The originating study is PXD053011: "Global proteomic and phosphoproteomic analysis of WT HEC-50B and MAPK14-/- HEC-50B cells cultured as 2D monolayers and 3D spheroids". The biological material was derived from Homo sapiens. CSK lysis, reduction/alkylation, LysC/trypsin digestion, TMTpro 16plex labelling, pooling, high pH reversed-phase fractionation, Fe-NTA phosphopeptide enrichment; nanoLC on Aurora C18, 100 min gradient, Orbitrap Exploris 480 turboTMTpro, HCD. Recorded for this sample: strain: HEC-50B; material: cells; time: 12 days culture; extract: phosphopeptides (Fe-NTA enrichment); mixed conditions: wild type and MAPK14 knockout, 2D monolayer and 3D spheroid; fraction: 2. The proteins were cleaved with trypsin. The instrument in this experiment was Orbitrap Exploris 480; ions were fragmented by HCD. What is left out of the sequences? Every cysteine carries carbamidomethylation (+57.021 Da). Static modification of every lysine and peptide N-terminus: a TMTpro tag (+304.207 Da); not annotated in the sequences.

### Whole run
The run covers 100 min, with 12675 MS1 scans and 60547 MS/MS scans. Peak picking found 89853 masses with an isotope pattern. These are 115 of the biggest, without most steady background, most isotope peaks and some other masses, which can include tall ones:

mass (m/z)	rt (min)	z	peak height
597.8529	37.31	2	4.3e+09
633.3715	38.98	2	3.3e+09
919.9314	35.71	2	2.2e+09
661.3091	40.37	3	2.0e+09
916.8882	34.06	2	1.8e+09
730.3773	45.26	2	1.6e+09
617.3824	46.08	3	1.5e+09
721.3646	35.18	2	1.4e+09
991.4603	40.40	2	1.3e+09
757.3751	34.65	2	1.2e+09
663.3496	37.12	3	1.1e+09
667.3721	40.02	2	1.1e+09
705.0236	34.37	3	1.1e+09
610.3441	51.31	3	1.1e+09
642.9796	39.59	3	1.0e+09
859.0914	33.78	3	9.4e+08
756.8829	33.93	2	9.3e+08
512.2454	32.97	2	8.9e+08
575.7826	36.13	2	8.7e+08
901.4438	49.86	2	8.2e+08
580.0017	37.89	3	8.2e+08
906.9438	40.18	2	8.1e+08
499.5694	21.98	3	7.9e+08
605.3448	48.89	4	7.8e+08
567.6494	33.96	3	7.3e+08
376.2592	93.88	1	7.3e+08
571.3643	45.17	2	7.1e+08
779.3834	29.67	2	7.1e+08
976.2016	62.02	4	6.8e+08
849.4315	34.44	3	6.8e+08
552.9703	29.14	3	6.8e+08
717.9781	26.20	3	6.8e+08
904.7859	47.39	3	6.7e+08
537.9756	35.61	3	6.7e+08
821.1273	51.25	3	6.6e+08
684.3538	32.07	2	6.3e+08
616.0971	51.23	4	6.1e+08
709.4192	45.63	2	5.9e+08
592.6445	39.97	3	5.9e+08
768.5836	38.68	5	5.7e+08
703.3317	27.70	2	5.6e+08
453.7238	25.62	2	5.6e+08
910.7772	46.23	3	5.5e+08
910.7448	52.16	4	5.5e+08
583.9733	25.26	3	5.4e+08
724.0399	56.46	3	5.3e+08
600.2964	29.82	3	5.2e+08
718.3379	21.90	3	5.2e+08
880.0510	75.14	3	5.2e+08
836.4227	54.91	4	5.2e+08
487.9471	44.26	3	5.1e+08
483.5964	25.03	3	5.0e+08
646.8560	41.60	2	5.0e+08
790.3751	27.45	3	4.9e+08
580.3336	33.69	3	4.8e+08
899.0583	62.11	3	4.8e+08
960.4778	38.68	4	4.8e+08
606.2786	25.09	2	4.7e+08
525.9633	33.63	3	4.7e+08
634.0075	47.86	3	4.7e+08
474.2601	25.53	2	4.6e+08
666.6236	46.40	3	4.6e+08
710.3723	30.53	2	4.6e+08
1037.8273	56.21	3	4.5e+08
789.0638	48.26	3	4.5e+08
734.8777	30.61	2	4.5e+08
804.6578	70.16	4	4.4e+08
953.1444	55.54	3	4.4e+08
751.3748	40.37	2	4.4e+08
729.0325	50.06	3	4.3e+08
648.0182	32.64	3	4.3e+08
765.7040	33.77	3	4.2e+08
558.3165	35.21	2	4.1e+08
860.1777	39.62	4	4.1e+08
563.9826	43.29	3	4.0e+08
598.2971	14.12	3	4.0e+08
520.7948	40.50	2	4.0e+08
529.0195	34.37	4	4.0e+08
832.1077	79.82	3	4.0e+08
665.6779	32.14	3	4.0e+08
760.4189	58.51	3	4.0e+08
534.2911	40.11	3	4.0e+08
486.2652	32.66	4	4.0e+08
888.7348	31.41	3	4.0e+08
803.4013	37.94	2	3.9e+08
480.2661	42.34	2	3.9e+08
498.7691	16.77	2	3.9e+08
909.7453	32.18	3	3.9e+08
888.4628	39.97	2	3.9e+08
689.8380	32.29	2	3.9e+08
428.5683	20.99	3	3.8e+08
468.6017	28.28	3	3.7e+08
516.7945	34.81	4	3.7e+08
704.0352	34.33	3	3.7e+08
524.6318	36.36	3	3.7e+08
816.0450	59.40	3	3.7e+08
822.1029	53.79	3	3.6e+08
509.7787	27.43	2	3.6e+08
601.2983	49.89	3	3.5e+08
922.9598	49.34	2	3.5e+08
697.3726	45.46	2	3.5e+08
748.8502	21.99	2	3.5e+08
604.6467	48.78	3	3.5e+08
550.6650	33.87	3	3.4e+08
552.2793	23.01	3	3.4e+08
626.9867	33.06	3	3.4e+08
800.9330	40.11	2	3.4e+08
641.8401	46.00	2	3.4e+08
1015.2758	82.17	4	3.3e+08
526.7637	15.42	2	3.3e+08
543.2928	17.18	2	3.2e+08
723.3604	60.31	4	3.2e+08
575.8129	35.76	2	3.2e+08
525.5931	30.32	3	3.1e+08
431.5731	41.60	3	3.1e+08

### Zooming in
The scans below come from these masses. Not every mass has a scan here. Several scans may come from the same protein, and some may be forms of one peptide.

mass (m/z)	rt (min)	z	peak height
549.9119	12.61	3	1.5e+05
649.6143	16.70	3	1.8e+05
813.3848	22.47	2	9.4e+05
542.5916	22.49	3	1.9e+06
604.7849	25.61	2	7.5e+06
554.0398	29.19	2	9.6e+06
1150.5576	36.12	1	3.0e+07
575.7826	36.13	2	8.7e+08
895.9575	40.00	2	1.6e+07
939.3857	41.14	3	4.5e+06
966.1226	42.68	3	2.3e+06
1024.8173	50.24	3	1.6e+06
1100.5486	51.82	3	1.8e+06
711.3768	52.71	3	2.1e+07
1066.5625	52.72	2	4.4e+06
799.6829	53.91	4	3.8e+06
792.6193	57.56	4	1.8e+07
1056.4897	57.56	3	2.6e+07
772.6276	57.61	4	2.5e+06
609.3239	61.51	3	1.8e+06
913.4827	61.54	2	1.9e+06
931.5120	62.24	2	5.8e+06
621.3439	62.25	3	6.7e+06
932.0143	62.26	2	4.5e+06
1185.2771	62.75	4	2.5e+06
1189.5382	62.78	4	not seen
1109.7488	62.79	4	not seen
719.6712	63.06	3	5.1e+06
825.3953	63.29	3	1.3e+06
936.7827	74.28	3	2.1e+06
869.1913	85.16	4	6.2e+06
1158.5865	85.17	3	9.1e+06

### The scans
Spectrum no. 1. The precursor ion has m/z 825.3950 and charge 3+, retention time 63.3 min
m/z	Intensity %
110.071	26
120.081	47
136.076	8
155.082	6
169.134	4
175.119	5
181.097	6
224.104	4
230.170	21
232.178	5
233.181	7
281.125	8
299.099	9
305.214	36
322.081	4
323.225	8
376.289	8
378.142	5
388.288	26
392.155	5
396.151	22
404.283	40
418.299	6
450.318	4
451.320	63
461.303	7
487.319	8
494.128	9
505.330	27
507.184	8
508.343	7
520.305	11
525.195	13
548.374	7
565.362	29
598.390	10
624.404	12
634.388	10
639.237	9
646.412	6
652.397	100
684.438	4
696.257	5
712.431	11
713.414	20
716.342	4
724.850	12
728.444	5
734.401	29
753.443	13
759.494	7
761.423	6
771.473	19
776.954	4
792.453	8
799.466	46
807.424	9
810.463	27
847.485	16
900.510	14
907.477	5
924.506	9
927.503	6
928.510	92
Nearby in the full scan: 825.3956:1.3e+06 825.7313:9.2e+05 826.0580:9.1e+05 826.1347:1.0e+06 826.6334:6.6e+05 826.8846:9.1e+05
Interpretation: VTFFEPGS[Phospho]GDENGTSNK - 0.99
Protein: Double-stranded RNA-binding protein Staufen homolog 1 (STAU1, O95793)
Ion assignments: imm. F (120.081), int PG (155.082), tag ion (305.214), int PGS[Phospho] (322.081), a1 (376.289), b1 (404.283), y1 (451.320), b2-H2O (487.319), int PGS[Phospho]GD (494.128), b2 (505.330), y2 (565.362), a3 (624.404), b3-H2O (634.388), b3 (652.397), y12-H3PO4++ (724.850), y4 (753.443), a4 (771.473), y5-H2O (792.453), b4 (799.466), y5 (810.463), a5 (900.510), y6-NH3 (907.477), y6 (924.506), b5 (928.510)

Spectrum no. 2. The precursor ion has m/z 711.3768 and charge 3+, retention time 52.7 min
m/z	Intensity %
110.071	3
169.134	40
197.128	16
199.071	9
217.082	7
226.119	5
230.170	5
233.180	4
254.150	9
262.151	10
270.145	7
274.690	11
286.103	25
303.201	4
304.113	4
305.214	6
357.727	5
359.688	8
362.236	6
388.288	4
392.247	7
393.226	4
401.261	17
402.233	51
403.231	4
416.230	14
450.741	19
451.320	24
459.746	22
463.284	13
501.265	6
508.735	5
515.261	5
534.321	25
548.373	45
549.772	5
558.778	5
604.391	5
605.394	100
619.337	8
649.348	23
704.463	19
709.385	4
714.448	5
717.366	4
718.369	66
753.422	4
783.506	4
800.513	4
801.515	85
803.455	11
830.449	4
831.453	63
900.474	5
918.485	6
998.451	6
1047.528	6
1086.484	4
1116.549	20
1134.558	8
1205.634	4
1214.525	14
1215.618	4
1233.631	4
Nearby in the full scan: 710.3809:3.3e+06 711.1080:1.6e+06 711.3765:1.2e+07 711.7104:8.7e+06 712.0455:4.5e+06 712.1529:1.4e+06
Interpretation: SAADS[Phospho]ISESVPVGPK - 0.99
Protein: Ubiquitin carboxyl-terminal hydrolase 5 (USP5, P45974)
Ion assignments: int VP-CO (169.134), int VP (197.128), int SE-H2O (199.071), int SE (217.082), int PVG (254.150), y2++ (274.690), int SES-H2O (286.103), y3++ (303.201), int SES (304.113), tag ion (305.214), b1 (392.247), y5++ (401.261), y1 (451.320), b2 (463.284), b3 (534.321), y2 (548.373), y3 (605.394), b4 (649.348), y4 (704.463), b5-H3PO4 (718.369), y5 (801.515), b6-H3PO4 (831.453), b7-H3PO4 (918.485), b7-H2O (998.451), b8-H3PO4 (1047.528), b9-H3PO4 (1134.558), b9-H2O (1214.525), b10-H3PO4 (1233.631)

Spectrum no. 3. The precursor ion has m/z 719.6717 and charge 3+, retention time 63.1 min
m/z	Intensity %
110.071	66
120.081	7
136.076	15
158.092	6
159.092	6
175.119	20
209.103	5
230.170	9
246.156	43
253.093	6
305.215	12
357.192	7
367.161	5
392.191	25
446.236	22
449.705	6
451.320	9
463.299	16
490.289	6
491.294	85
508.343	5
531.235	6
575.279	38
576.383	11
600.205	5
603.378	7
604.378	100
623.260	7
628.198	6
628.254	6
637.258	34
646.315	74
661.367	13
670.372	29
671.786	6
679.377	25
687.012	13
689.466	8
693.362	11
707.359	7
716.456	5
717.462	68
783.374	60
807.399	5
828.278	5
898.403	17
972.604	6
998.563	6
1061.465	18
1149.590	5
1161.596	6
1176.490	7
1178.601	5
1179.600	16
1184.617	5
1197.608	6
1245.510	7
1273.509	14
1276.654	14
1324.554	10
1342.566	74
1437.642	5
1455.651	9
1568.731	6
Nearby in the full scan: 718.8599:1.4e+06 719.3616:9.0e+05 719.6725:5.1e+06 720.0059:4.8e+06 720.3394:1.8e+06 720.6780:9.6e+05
Interpretation: WILPS[Phospho]DYDHAEAEAR - 0.99
Protein: Calumenin (CALU, O43852)
Ion assignments: imm. H (110.071), imm. Y (136.076), y1-NH3 (158.092), imm. W (159.092), y1 (175.119), int HA (209.103), y2 (246.156), int DH (253.093), tag ion (305.215), y3-H2O (357.192), y7++ (392.191), y4 (446.236), y8++ (449.705), a1 (463.299), b1 (491.294), y9++ (531.235), y5 (575.279), a2 (576.383), b2 (604.378), y11-H3PO4++ (623.260), y6 (646.315), y12-H3PO4++ (671.786), p-H3PO4+++ (687.012), a3 (689.466), b9-H3PO4++ (707.359), b3 (717.462), y7 (783.374), b11-H3PO4++ (807.399), y8 (898.403), b6-H3PO4 (998.563), y9 (1061.465), y10 (1176.490), y11-H3PO4 (1245.510), b8-H3PO4 (1276.654), y12-H3PO4 (1342.566), y13-H3PO4 (1455.651), y14-H3PO4 (1568.731)

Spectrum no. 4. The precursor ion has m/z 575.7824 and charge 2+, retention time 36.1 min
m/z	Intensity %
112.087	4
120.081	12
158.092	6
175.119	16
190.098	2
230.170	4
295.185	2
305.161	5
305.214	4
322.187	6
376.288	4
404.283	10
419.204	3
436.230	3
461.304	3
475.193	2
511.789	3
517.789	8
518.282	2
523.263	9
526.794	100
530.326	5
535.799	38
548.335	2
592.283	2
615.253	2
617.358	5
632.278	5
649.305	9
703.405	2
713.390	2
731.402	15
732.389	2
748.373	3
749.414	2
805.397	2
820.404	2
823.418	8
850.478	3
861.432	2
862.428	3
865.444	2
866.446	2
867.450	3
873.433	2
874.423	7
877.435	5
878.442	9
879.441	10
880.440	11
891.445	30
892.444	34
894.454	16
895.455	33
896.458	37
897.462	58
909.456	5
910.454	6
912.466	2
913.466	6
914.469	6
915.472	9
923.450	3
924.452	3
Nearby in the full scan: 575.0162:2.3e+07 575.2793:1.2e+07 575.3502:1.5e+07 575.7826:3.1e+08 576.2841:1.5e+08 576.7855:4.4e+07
Interpretation: VGS[Phospho]SNFR - 0.90 / VGSS[Phospho]NFR - 0.10
The fragments leave the site open.
Protein: Keratin, type II cytoskeletal 8 (KRT8, P05787) (or a close relative)
Ion assignments, assuming the first: imm. R-NH3 (112.087), imm. F (120.081), y1-NH3 (158.092), y1 (175.119), y2-NH3 (305.161), tag ion (305.214), y2 (322.187), a1 (376.288), b1 (404.283), y3-NH3 (419.204), y3 (436.230), b2 (461.304), y4 (523.263), p-H3PO4++ (526.794), b3-H3PO4 (530.326), y5-H3PO4 (592.283), b4-H3PO4 (617.358), y6-H3PO4 (649.305), b5-H3PO4 (731.402)

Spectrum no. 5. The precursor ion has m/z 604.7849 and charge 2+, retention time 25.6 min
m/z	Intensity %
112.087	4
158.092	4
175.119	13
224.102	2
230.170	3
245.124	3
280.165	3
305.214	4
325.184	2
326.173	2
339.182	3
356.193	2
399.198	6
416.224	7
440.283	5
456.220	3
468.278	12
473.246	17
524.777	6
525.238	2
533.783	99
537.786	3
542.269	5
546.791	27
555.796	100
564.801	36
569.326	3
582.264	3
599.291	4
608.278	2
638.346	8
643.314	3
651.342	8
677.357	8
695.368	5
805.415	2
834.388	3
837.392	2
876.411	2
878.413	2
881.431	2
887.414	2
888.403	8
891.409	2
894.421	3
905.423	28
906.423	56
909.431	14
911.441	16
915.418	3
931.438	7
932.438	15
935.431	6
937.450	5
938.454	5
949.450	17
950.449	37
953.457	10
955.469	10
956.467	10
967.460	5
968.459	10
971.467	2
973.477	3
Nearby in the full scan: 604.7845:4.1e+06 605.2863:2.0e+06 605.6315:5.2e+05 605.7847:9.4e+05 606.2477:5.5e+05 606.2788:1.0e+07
Interpretation: YTS[Phospho]GPGSR - 0.99
Protein: Keratin, type II cytoskeletal 8 (KRT8, P05787) (or a close relative)
Ion assignments: imm. R-NH3 (112.087), y1-NH3 (158.092), y1 (175.119), y2-NH3 (245.124), tag ion (305.214), y4-NH3 (399.198), y4 (416.224), a1 (440.283), y5-NH3 (456.220), b1 (468.278), y5 (473.246), y6-H3PO4 (542.269), p-H3PO4++ (555.796), b2 (569.326), b3-H3PO4 (638.346), y7-H3PO4 (643.314), b4-H3PO4 (695.368)

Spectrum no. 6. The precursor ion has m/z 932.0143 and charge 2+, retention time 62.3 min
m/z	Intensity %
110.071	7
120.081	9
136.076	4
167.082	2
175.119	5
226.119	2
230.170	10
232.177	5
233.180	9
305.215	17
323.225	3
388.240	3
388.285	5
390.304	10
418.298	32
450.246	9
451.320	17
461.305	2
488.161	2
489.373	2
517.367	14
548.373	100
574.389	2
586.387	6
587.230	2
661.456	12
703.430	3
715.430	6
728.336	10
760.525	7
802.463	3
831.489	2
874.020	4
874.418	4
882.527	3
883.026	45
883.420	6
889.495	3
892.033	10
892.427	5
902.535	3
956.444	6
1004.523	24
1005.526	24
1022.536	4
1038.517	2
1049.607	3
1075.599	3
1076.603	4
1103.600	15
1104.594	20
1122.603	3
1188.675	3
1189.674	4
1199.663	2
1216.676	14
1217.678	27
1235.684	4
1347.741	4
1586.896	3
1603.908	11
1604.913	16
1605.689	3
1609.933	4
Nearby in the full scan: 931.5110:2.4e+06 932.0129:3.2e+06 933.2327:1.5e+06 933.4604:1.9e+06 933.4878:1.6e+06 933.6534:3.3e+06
Interpretation: LVS[Phospho]ESSDVLPK picked at isotope +1 - 0.95
Protein: Keratin, type II cytoskeletal 8 (KRT8, P05787) (or a close relative)
Ion assignments: tag ion (305.215), a1 (390.304), b1 (418.298), y1 (451.320), a2 (489.373), b2 (517.367), y2 (548.373), b3-H3PO4 (586.387), y3 (661.456), b4-H3PO4 (715.430), y4 (760.525), b5-H3PO4 (802.463), p-H3PO4++ (882.527), p-H3PO4++ M+1 (883.026), b6-H3PO4 (889.495), b7-H3PO4 (1004.523), b7-H3PO4 M+1 (1005.526), y7 (1049.607), b8-H3PO4 (1103.600), b8-H3PO4 M+1 (1104.594), b9-H3PO4 (1216.676), b9-H3PO4 M+1 (1217.678)

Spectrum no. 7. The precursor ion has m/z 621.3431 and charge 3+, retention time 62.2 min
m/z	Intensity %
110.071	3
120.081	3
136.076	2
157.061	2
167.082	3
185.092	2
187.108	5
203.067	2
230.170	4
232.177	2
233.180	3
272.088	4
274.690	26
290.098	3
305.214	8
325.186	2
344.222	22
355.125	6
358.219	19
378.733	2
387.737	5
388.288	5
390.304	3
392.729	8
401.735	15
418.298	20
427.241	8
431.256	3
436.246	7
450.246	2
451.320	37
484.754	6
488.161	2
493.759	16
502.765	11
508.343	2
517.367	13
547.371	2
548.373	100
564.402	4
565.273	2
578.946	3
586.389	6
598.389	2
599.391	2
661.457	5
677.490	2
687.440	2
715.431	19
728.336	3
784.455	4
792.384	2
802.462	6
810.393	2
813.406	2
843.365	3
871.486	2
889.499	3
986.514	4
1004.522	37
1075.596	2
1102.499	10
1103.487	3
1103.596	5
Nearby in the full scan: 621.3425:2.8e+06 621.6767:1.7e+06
Interpretation: LVS[Phospho]ESSDVLPK - 0.99
Protein: Keratin, type II cytoskeletal 8 (KRT8, P05787) (or a close relative)
Ion assignments: int SD (203.067), int SSD-H2O (272.088), y2++ (274.690), int SSD (290.098), tag ion (305.214), a1 (390.304), b1 (418.298), y1 (451.320), b2 (517.367), y2 (548.373), b3-H3PO4 (586.389), y3 (661.457), b4-H3PO4 (715.431), b5-H3PO4 (802.462), b4 (813.406), b6-H3PO4 (889.499), b7-H3PO4 (1004.522), b7 (1102.499), b8-H3PO4 (1103.596)

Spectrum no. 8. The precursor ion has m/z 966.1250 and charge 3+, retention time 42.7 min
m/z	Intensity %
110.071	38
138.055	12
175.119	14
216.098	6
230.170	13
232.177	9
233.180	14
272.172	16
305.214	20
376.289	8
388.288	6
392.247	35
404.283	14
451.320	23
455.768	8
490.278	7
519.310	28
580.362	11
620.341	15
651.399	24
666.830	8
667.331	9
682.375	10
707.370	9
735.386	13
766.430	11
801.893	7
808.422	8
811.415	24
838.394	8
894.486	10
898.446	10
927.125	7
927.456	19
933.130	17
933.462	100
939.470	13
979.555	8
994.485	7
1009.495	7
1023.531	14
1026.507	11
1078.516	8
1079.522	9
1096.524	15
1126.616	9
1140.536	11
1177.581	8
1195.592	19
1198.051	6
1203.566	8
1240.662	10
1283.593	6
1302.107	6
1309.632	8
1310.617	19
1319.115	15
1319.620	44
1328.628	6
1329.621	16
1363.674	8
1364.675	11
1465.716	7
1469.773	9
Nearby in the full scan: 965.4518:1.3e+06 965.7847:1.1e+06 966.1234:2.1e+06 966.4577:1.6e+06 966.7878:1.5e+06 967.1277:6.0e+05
Interpretation: VDYESQSTDTQNFS[Phospho]SESKR - 0.45 / VDYESQSTDTQNFSSES[Phospho]KR - 0.25 / VDYESQSTDTQNFSS[Phospho]ESKR - 0.25
The fragments leave the site open.
Protein: Insulin-like growth factor-binding protein 3 (IGFBP3, P17936)
Ion assignments, assuming the first: y1 (175.119), tag ion (305.214), a1 (376.289), b1 (404.283), y5++ (455.768), y6-H3PO4++ (490.278), b2 (519.310), b3 (682.375), y10-H3PO4++ (735.386), b4 (811.415), b5 (898.446), p-H3PO4+++ (933.462), y6-H3PO4 (979.555), y15-H3PO4++ (994.485), b6 (1026.507), y7-H3PO4 (1126.616), y17-H3PO4++ (1140.536), y18-H3PO4++ (1198.051), y8-H3PO4 (1240.662), b9 (1329.621), y10-H3PO4 (1469.773)

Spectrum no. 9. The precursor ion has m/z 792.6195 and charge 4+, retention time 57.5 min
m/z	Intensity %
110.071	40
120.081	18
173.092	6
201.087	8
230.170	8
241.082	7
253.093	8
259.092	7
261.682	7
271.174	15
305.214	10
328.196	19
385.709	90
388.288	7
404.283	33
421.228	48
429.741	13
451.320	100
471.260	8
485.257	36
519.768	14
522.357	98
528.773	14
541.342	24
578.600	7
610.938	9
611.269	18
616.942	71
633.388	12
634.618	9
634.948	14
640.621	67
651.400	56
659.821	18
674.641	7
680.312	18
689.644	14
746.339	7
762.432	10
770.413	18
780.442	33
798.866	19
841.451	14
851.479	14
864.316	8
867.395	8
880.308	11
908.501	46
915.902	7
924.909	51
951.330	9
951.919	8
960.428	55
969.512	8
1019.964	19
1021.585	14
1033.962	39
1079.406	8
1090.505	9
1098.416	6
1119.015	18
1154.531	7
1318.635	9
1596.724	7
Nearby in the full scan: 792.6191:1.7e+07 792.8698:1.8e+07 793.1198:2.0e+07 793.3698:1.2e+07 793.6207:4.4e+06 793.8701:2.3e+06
Interpretation: VHNDAQSFDY[Phospho]DHDAFLGAEEAK - 0.85 / VHNDAQS[Phospho]FDYDHDAFLGAEEAK - 0.15
The fragments leave the site open.
Protein: Calumenin (CALU, O43852)
Ion assignments, assuming the first: imm. H (110.071), imm. F (120.081), int AE-CO (173.092), int AE (201.087), int EE-H2O (241.082), int DH (253.093), int EE (259.092), y2++ (261.682), b2++ (271.174), tag ion (305.214), b3++ (328.196), b4++ (385.709), b1 (404.283), b5++ (421.228), y1 (451.320), b6++ (485.257), b7-H2O++ (519.768), y2 (522.357), b7++ (528.773), b2 (541.342), y3-H2O (633.388), y3 (651.400), b9++ (659.821), y4-H2O (762.432), b4 (770.413), y4 (780.442), b5 (841.451), y5 (851.479), y6 (908.501), b6 (969.512), y7 (1021.585), b9 (1318.635)

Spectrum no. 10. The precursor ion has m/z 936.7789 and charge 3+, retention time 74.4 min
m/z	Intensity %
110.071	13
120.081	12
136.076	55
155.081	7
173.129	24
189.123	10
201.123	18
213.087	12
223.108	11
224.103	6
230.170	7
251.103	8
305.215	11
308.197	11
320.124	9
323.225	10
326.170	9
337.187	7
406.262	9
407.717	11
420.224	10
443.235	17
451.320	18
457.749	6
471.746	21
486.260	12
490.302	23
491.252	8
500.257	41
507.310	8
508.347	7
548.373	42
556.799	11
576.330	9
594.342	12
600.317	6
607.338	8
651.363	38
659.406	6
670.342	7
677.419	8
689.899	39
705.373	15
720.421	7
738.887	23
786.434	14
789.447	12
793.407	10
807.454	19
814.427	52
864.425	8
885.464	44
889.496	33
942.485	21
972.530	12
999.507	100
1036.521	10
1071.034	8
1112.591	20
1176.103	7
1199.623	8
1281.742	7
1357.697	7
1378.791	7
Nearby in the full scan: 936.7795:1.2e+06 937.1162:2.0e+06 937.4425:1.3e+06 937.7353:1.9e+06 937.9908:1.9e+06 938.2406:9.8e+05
Interpretation: TTSGYAGGLSSAYGGLTS[Phospho]PGLSYSLG - 0.65 / TTSGYAGGLSS[Phospho]AYGGLTSPGLSYSLG - 0.25 / TTSGYAGGLSSAYGGLT[Phospho]SPGLSYSLG - 0.10
The fragments leave the site open.
Protein: Keratin, type II cytoskeletal 8 (KRT8, P05787) (or a close relative)
Ion assignments, assuming the first: imm. Y (136.076), y2 (189.123), tag ion (305.215), b1 (406.262), b2 (507.310), b3-H2O (576.330), b3 (594.342), b4 (651.363), a5 (786.434), y8 (793.407), b5 (814.427), b6 (885.464), b7 (942.485), b8 (999.507), b9 (1112.591), b10 (1199.623), b12 (1357.697)

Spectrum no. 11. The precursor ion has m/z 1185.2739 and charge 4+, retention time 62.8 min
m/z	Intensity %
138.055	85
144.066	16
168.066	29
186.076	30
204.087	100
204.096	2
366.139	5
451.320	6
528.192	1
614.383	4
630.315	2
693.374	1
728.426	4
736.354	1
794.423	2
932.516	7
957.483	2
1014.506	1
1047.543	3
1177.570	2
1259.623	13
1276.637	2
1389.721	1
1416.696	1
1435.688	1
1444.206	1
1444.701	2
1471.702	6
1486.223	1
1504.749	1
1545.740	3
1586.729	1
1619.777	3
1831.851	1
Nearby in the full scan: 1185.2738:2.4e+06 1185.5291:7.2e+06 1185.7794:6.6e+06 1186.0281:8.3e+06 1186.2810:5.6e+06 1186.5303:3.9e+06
Interpretation: NATYGYVLDDPDPDDGFNYK, glycosylated (about 1851 Da of glycan, composition uncertain) - 0.90
Protein: Calumenin (CALU, O43852)
Ion assignments: HexNAc fragment (138.055), HexNAc fragment (144.066), HexNAc-2H2O (168.066), HexNAc-H2O (186.076), HexNAc (204.087), HexHexNAc (366.139), y1 (451.320), Hex2HexNAc (528.192), y2 (614.383), y8++ (630.315), y3 (728.426), y10++ (736.354), y5 (932.516), y6 (1047.543), y8 (1259.623), b10 (1416.696), Y0++ (1444.206), Y0++ M+1 (1444.701), y10 (1471.702), Y1++ (1545.740), y11 (1586.729)

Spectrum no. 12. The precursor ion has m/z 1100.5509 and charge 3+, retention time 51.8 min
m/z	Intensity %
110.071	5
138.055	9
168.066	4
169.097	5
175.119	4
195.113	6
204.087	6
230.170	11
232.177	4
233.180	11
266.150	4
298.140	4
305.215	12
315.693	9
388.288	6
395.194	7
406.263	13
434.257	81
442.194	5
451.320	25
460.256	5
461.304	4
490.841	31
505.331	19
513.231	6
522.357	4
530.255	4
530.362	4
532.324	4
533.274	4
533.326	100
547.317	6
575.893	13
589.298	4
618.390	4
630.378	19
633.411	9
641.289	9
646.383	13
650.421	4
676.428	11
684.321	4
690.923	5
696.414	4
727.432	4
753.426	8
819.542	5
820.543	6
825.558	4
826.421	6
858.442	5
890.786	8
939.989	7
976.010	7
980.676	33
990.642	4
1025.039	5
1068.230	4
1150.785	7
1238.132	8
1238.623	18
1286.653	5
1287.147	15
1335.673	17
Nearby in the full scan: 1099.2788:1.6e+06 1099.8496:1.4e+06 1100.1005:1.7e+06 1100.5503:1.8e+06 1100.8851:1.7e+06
Interpretation: EVPPPPAEES[Phospho]EEEDDDGLPKK - 0.90
Protein: Anthrax toxin receptor 1 (ANTXR1, Q9H6X2)
Ion assignments: int PA (169.097), int PP (195.113), int PPA (266.150), int PAE (298.140), tag ion (305.215), int PPAE (395.194), a1 (406.263), b1 (434.257), y1 (451.320), int PPPPA (460.256), y3++ (490.841), a2 (505.331), int PK (530.362), b2 (533.326), y5++ (575.893), int PPPPAE (589.298), b3 (630.378), y6++ (633.411), y7++ (690.923), b4 (727.432), y3 (980.676), y5 (1150.785), y17-H3PO4++ (1238.132), y18-H3PO4++ (1286.653)

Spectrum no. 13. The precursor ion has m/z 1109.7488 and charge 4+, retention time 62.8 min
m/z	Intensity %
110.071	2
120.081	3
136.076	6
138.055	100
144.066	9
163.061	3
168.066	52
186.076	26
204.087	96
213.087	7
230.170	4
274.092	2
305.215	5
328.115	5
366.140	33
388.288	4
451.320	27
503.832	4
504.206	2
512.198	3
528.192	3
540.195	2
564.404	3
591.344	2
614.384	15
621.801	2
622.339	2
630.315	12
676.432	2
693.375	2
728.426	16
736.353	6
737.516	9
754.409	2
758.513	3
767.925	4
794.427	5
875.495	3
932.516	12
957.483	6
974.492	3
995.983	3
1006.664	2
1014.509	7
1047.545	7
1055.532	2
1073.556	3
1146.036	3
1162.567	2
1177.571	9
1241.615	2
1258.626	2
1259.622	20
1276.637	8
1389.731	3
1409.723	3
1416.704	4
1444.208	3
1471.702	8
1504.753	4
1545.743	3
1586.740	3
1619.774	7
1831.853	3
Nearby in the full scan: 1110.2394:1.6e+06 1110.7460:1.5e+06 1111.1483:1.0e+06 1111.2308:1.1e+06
Interpretation: NATYGYVLDDPDPDDGFNYK, glycosylated (about 1549 Da of glycan, composition uncertain) - 0.90
Protein: Calumenin (CALU, O43852)
Ion assignments: imm. F (120.081), imm. Y (136.076), HexNAc fragment (138.055), HexNAc fragment (144.066), HexNAc-2H2O (168.066), HexNAc-H2O (186.076), HexNAc (204.087), int DP (213.087), NeuAc-H2O (274.092), tag ion (305.215), int DDP (328.115), HexHexNAc (366.140), y1 (451.320), Hex2HexNAc (528.192), int PDPDD (540.195), b3 (591.344), y2 (614.384), y8-NH3++ (621.801), y8++ (630.315), y3 (728.426), y10++ (736.353), b4 (754.409), y4 (875.495), y5 (932.516), b6 (974.492), y6 (1047.545), b7 (1073.556), y7 (1162.567), y8-H2O (1241.615), y8 (1259.622), b10 (1416.704), Y0++ (1444.208), y10 (1471.702), Y1++ (1545.743), y11 (1586.740)

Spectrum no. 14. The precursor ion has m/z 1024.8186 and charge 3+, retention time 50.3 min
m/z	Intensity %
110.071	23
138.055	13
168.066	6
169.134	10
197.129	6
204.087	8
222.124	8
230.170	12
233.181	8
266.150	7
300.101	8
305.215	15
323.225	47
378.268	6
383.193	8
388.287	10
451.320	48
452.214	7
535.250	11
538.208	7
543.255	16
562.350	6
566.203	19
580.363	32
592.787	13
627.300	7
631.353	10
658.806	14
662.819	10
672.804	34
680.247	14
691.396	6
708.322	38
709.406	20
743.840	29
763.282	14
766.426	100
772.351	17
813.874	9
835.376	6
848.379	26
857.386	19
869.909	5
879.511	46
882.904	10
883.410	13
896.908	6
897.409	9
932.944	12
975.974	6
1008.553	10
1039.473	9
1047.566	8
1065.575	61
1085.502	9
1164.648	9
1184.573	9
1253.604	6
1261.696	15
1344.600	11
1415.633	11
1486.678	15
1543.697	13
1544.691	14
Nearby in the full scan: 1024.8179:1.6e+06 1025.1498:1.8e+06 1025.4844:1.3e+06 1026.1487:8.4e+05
Interpretation: none found

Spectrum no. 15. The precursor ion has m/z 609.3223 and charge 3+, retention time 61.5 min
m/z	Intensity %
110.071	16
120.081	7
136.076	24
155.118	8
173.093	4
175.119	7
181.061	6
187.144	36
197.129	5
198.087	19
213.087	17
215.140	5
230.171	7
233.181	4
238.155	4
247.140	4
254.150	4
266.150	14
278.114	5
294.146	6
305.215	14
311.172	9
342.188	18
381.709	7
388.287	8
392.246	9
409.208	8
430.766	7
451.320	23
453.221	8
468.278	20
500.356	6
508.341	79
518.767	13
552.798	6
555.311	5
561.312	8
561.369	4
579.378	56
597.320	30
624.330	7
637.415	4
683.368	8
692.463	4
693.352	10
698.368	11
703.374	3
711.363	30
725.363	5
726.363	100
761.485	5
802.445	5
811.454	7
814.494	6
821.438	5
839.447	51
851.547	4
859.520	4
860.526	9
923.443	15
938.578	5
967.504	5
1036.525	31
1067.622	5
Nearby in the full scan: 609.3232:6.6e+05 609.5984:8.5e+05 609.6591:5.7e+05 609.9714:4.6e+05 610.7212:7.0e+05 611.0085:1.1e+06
Interpretation: YEELQS[Phospho]LAGK - 0.99
Protein: Keratin, type II cytoskeletal 8 (KRT8, P05787) (or a close relative)
Ion assignments: imm. Y (136.076), tag ion (305.215), y1 (451.320), b1 (468.278), y2 (508.341), y3-H2O (561.369), y3 (579.378), b2 (597.320), y4 (692.463), a3 (698.368), b3 (726.363), y5-H3PO4 (761.485), a4 (811.454), b4-H2O (821.438), b4 (839.447), b5 (967.504), b6-H3PO4 (1036.525)

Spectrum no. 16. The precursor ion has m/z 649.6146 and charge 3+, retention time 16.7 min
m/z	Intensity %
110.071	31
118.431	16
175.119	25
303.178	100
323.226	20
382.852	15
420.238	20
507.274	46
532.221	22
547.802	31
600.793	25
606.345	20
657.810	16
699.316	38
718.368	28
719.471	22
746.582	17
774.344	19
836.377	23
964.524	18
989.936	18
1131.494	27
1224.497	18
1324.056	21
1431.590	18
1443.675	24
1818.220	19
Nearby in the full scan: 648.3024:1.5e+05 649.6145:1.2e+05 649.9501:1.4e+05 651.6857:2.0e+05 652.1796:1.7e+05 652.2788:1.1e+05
Interpretation: DSPNPS[Phospho]EHGHSDQR - 0.95
Protein: Unconventional myosin-X (MYO10, Q9HD67)
Ion assignments: imm. H (110.071), y1 (175.119), y2 (303.178), b1 (420.238), b2 (507.274), y6 (699.316), b4 (718.368), y7 (836.377), y10-H3PO4 (1131.494)

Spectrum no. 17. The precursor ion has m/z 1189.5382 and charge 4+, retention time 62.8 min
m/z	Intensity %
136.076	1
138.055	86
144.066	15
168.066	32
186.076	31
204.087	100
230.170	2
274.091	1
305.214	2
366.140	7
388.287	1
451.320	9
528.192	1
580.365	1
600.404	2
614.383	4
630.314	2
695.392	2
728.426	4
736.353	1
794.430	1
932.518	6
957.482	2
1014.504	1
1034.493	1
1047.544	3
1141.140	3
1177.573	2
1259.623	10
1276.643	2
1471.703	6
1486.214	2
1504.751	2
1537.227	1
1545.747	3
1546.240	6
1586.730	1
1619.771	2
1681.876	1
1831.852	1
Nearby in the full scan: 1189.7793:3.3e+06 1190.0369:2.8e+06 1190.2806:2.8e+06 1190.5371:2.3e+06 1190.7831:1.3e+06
Interpretation: unknown

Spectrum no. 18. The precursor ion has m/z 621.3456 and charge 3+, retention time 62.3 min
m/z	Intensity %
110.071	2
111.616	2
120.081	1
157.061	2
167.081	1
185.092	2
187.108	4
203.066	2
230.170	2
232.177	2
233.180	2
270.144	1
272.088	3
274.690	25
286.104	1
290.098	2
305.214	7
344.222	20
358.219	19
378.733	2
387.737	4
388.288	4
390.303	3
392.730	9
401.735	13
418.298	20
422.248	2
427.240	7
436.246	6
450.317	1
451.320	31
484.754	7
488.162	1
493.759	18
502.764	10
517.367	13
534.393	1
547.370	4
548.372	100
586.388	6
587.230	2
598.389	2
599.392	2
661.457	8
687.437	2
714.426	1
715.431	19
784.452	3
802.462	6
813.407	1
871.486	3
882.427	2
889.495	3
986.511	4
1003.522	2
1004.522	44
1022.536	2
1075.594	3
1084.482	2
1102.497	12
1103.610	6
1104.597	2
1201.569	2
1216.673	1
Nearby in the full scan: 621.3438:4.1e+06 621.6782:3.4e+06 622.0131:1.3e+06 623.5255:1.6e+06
The same precursor as scan 7 and at about the same time. The peaks in common include that scan's b1, b2, b4, b7, y1, y2, y2++ and y3.
Interpretation: LVS[Phospho]ESSDVLPK - 0.99
Protein: Keratin, type II cytoskeletal 8 (KRT8, P05787) (or a close relative)
Ion assignments: int SD (203.066), int SSD-H2O (272.088), y2++ (274.690), int SSD (290.098), tag ion (305.214), a1 (390.303), b1 (418.298), y1 (451.320), b2 (517.367), y2 (548.372), b3-H3PO4 (586.388), y3 (661.457), b4-H3PO4 (715.431), b5-H3PO4 (802.462), b4 (813.407), b5-H2O (882.427), b6-H3PO4 (889.495), b7-H3PO4 (1004.522), b7-H2O (1084.482), b7 (1102.497), b8 (1201.569), b9-H3PO4 (1216.673)

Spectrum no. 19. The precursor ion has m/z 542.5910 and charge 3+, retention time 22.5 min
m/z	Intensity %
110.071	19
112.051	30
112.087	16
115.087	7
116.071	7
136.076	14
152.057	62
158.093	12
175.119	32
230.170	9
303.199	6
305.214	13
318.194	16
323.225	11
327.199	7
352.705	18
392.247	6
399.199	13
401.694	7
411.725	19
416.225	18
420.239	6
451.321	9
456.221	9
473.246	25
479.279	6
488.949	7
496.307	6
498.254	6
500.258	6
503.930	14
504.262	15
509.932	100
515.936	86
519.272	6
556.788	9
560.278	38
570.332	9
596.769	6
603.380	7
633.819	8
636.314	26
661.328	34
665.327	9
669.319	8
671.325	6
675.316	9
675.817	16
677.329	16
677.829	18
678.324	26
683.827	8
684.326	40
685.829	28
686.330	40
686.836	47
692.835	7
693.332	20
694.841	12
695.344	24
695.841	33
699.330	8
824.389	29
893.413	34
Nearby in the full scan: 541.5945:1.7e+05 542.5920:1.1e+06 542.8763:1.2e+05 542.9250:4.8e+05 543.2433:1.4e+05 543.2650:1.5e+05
Compared with scan 5, the neutral mass is about 417.20 Da heavier. The peaks in common include that scan's y1, y4 and y5.
Interpretation: SSRS[Phospho]YTSGPGSR - 0.99
Protein: Keratin, type II cytoskeletal 8 (KRT8, P05787) (or a close relative)
Ion assignments: imm. R-NH3 (112.087), imm. Y (136.076), y1-NH3 (158.093), y1 (175.119), tag ion (305.214), b3++ (318.194), b4-H3PO4++ (352.705), b1 (392.247), y4-NH3 (399.199), b4++ (401.694), y4 (416.225), y5-NH3 (456.221), y5 (473.246), b2 (479.279), p-H3PO4+++ (509.932), b8-H3PO4++ (556.788), y6 (560.278), b8-H2O++ (596.769), b10-H3PO4++ (633.819), y7 (661.328), y8 (824.389), y9-H3PO4 (893.413)

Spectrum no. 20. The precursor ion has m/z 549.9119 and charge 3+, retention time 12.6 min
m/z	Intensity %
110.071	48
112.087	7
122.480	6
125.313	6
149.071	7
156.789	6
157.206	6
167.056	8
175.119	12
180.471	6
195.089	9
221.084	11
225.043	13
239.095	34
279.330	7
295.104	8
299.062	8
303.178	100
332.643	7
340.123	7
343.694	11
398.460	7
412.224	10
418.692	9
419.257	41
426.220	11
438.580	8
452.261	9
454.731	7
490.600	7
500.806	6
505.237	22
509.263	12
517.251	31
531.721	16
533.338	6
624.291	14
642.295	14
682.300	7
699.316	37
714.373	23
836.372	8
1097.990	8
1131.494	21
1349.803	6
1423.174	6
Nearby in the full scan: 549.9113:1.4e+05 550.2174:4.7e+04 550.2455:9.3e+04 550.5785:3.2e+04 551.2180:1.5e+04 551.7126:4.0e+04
Compared with scan 16, this peptide measures about 299.11 Da lighter. Shared peaks include scan 16's y1, y2, y6 and y7. Moved by the same mass: scan 16's b4 to 419.257 (b1 here).
Interpretation: NPS[Phospho]EHGHSDQR - 0.99
Protein: Unconventional myosin-X (MYO10, Q9HD67)
Ion assignments: imm. H (110.071), imm. R-NH3 (112.087), y1 (175.119), int HG (195.089), y2 (303.178), int HSD (340.123), y7++ (418.692), b1 (419.257), b5-H3PO4++ (426.220), b6-H3PO4++ (454.731), y4 (505.237), p-H3PO4+++ (517.251), y5-H2O (624.291), y5 (642.295), y6 (699.316), b4-H3PO4 (714.373), y7 (836.372), y10-H3PO4 (1131.494)

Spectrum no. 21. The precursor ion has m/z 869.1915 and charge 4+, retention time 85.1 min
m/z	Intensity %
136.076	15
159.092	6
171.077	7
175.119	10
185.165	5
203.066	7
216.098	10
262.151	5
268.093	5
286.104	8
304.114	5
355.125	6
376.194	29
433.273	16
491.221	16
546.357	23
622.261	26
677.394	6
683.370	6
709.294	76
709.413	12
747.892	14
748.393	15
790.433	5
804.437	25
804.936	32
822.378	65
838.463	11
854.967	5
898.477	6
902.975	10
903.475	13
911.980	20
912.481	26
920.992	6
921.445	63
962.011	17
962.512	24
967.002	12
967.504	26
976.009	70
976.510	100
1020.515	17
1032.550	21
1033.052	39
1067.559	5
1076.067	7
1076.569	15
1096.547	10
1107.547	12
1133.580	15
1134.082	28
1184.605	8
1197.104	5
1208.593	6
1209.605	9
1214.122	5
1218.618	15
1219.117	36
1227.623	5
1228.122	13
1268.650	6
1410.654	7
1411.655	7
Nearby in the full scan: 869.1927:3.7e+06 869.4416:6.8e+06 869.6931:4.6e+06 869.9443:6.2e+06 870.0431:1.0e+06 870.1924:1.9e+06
Interpretation: QLYEEEIRELQSQISDTSVVLSMDNSR - 0.99
Protein: Keratin, type II cytoskeletal 8 (KRT8, P05787) (or a close relative)
Ion assignments: imm. Y (136.076), y1 (175.119), int SD (203.066), int QS (216.098), y2 (262.151), int SDT-H2O (286.104), int SDT (304.114), y3 (376.194), b1 (433.273), y4 (491.221), b2 (546.357), y5 (622.261), b8++ (683.370), y6 (709.294), b9++ (747.892), b9++ M+1 (748.393), b10++ (804.437), b10++ M+1 (804.936), y7 (822.378), b4 (838.463), b12-H2O++ (902.975), b12-H2O++ M+1 (903.475), b12++ (911.980), b12++ M+1 (912.481), y8 (921.445), b13-H2O++ (967.002), b5 (967.504), b13++ (976.009), b13++ M+1 (976.510), y9 (1020.515), b14++ (1032.550), b14++ M+1 (1033.052), b15-NH3++ (1067.559), b15++ (1076.067), b15++ M+1 (1076.569), b6 (1096.547), y10 (1107.547), b16++ (1133.580), b16++ M+1 (1134.082), y11 (1208.593), y11 M+1 (1209.605), b18-H2O++ (1218.618), b18-NH3++ (1219.117), b18++ (1227.623), b18++ M+1 (1228.122), b19-NH3++ (1268.650), y13 (1410.654), y13 M+1 (1411.655)

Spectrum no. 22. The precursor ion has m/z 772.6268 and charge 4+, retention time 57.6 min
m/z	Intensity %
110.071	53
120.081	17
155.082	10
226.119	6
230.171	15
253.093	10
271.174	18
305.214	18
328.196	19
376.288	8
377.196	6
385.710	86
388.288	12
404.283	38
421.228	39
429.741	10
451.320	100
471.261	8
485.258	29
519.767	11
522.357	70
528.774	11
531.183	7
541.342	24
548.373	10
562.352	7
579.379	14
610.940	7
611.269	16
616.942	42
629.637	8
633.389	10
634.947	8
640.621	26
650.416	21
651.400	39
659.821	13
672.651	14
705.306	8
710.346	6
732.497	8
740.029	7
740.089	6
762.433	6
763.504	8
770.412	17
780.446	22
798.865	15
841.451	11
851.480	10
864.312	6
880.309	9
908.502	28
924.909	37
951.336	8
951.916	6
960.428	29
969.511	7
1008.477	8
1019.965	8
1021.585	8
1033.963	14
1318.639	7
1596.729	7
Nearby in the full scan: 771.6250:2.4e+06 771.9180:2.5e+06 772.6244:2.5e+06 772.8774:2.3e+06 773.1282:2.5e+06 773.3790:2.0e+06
Relative to scan 9, the neutral mass is about 79.97 Da lighter. Shared peaks include scan 9's b9++, y1, y2, y3, y4, y5, y6 and y7.
Interpretation: VHNDAQSFDYDHDAFLGAEEAK - 0.99
Protein: Calumenin (CALU, O43852)
Ion assignments: imm. H (110.071), imm. F (120.081), int DH (253.093), b2++ (271.174), tag ion (305.214), b3++ (328.196), a1 (376.288), b4-NH3++ (377.196), b4++ (385.710), b1 (404.283), b5++ (421.228), y1 (451.320), b6++ (485.258), b7-H2O++ (519.767), y2 (522.357), b7++ (528.774), int DYDH (531.183), b2 (541.342), b13+++ (616.942), y3-H2O (633.389), b14+++ (640.621), y3 (651.400), b9++ (659.821), y4-H2O (762.433), b4 (770.412), y4 (780.446), b11++ (798.865), b5 (841.451), y5 (851.480), y6 (908.502), b13++ (924.909), b14-NH3++ (951.916), b14++ (960.428), b6 (969.511), y7 (1021.585), b15++ (1033.963), b9 (1318.639), b11 (1596.729)

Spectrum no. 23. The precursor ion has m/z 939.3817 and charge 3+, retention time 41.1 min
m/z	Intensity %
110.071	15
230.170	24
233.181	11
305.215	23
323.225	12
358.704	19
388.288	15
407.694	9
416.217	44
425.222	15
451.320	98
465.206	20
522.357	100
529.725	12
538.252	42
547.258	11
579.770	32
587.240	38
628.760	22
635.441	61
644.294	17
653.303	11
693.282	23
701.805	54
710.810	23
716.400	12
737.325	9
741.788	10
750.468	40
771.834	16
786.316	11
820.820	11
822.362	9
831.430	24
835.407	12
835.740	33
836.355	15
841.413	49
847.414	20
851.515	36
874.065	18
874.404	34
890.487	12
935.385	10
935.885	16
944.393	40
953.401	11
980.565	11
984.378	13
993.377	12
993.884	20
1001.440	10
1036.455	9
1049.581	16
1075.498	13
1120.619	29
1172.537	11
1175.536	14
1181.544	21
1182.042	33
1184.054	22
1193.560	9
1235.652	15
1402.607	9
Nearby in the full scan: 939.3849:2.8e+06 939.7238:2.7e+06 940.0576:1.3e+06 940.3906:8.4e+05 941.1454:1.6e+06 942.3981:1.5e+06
Interpretation: not identified

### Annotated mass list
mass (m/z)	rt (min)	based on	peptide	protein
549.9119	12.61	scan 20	NPS[Phospho]EHGHSDQR	MYO10
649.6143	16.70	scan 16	DSPNPS[Phospho]EHGHSDQR	MYO10
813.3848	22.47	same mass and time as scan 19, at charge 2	SSRS[Phospho]YTSGPGSR	KRT8 (or a close relative)
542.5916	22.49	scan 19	SSRS[Phospho]YTSGPGSR	KRT8 (or a close relative)
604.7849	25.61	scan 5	YTS[Phospho]GPGSR	KRT8 (or a close relative)
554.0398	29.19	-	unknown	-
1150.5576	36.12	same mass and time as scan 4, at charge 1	VGS[Phospho]SNFR (site uncertain)	KRT8 (or a close relative)
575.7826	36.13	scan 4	VGS[Phospho]SNFR (site uncertain)	KRT8 (or a close relative)
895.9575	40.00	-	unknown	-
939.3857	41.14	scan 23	unknown	-
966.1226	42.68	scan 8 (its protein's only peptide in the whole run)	VDYESQSTDTQNFS[Phospho]SESKR (site uncertain)	IGFBP3 (rests on one peptide)
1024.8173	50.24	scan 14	unknown	-
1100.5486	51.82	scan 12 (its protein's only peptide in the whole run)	EVPPPPAEES[Phospho]EEEDDDGLPKK	ANTXR1 (rests on one peptide)
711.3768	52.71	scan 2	SAADS[Phospho]ISESVPVGPK	USP5
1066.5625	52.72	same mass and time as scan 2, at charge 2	SAADS[Phospho]ISESVPVGPK	USP5
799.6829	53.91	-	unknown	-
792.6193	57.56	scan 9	VHNDAQSFDY[Phospho]DHDAFLGAEEAK (site uncertain)	CALU
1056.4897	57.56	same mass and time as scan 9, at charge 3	VHNDAQSFDY[Phospho]DHDAFLGAEEAK (site uncertain)	CALU
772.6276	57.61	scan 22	VHNDAQSFDYDHDAFLGAEEAK	CALU
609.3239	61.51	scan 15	YEELQS[Phospho]LAGK	KRT8 (or a close relative)
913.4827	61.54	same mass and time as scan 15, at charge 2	YEELQS[Phospho]LAGK	KRT8 (or a close relative)
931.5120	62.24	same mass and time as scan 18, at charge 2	LVS[Phospho]ESSDVLPK	KRT8 (or a close relative)
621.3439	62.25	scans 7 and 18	LVS[Phospho]ESSDVLPK	KRT8 (or a close relative)
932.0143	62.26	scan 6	LVS[Phospho]ESSDVLPK picked at isotope +1	KRT8 (or a close relative)
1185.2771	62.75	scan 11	NATYGYVLDDPDPDDGFNYK carrying about 1851 Da of N-glycan of unsettled composition	CALU
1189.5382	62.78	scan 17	unknown	-
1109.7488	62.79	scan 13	NATYGYVLDDPDPDDGFNYK plus an N-glycan near 1549 Da; its composition is open	CALU
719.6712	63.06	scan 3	WILPS[Phospho]DYDHAEAEAR	CALU
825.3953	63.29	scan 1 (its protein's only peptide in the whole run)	VTFFEPGS[Phospho]GDENGTSNK	STAU1 (rests on one peptide)
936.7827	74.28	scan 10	TTSGYAGGLSSAYGGLTS[Phospho]PGLSYSLG (site uncertain)	KRT8 (or a close relative)
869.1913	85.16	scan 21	QLYEEEIRELQSQISDTSVVLSMDNSR	KRT8 (or a close relative)
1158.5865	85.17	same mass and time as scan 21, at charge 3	QLYEEEIRELQSQISDTSVVLSMDNSR	KRT8 (or a close relative)

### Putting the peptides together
- Scans 3, 9, 11, 13 and 22: 3 peptides of Calumenin (CALU, O43852). These scans cover residues 38-59, 131-150 and 257-271 of its 315 residues.
- Scans 4, 5, 6, 7, 10, 15, 18, 19 and 21: 7 peptides of Keratin, type II cytoskeletal 8 (KRT8, P05787). These scans cover residues 21-32, 41-47, 226-252, 286-295, 415-440 and 473-483 of its 483 residues.
- Scans 16 and 20: 2 peptides of Unconventional myosin-X (MYO10, Q9HD67). These scans cover residues 1006-1019 of its 2058 residues.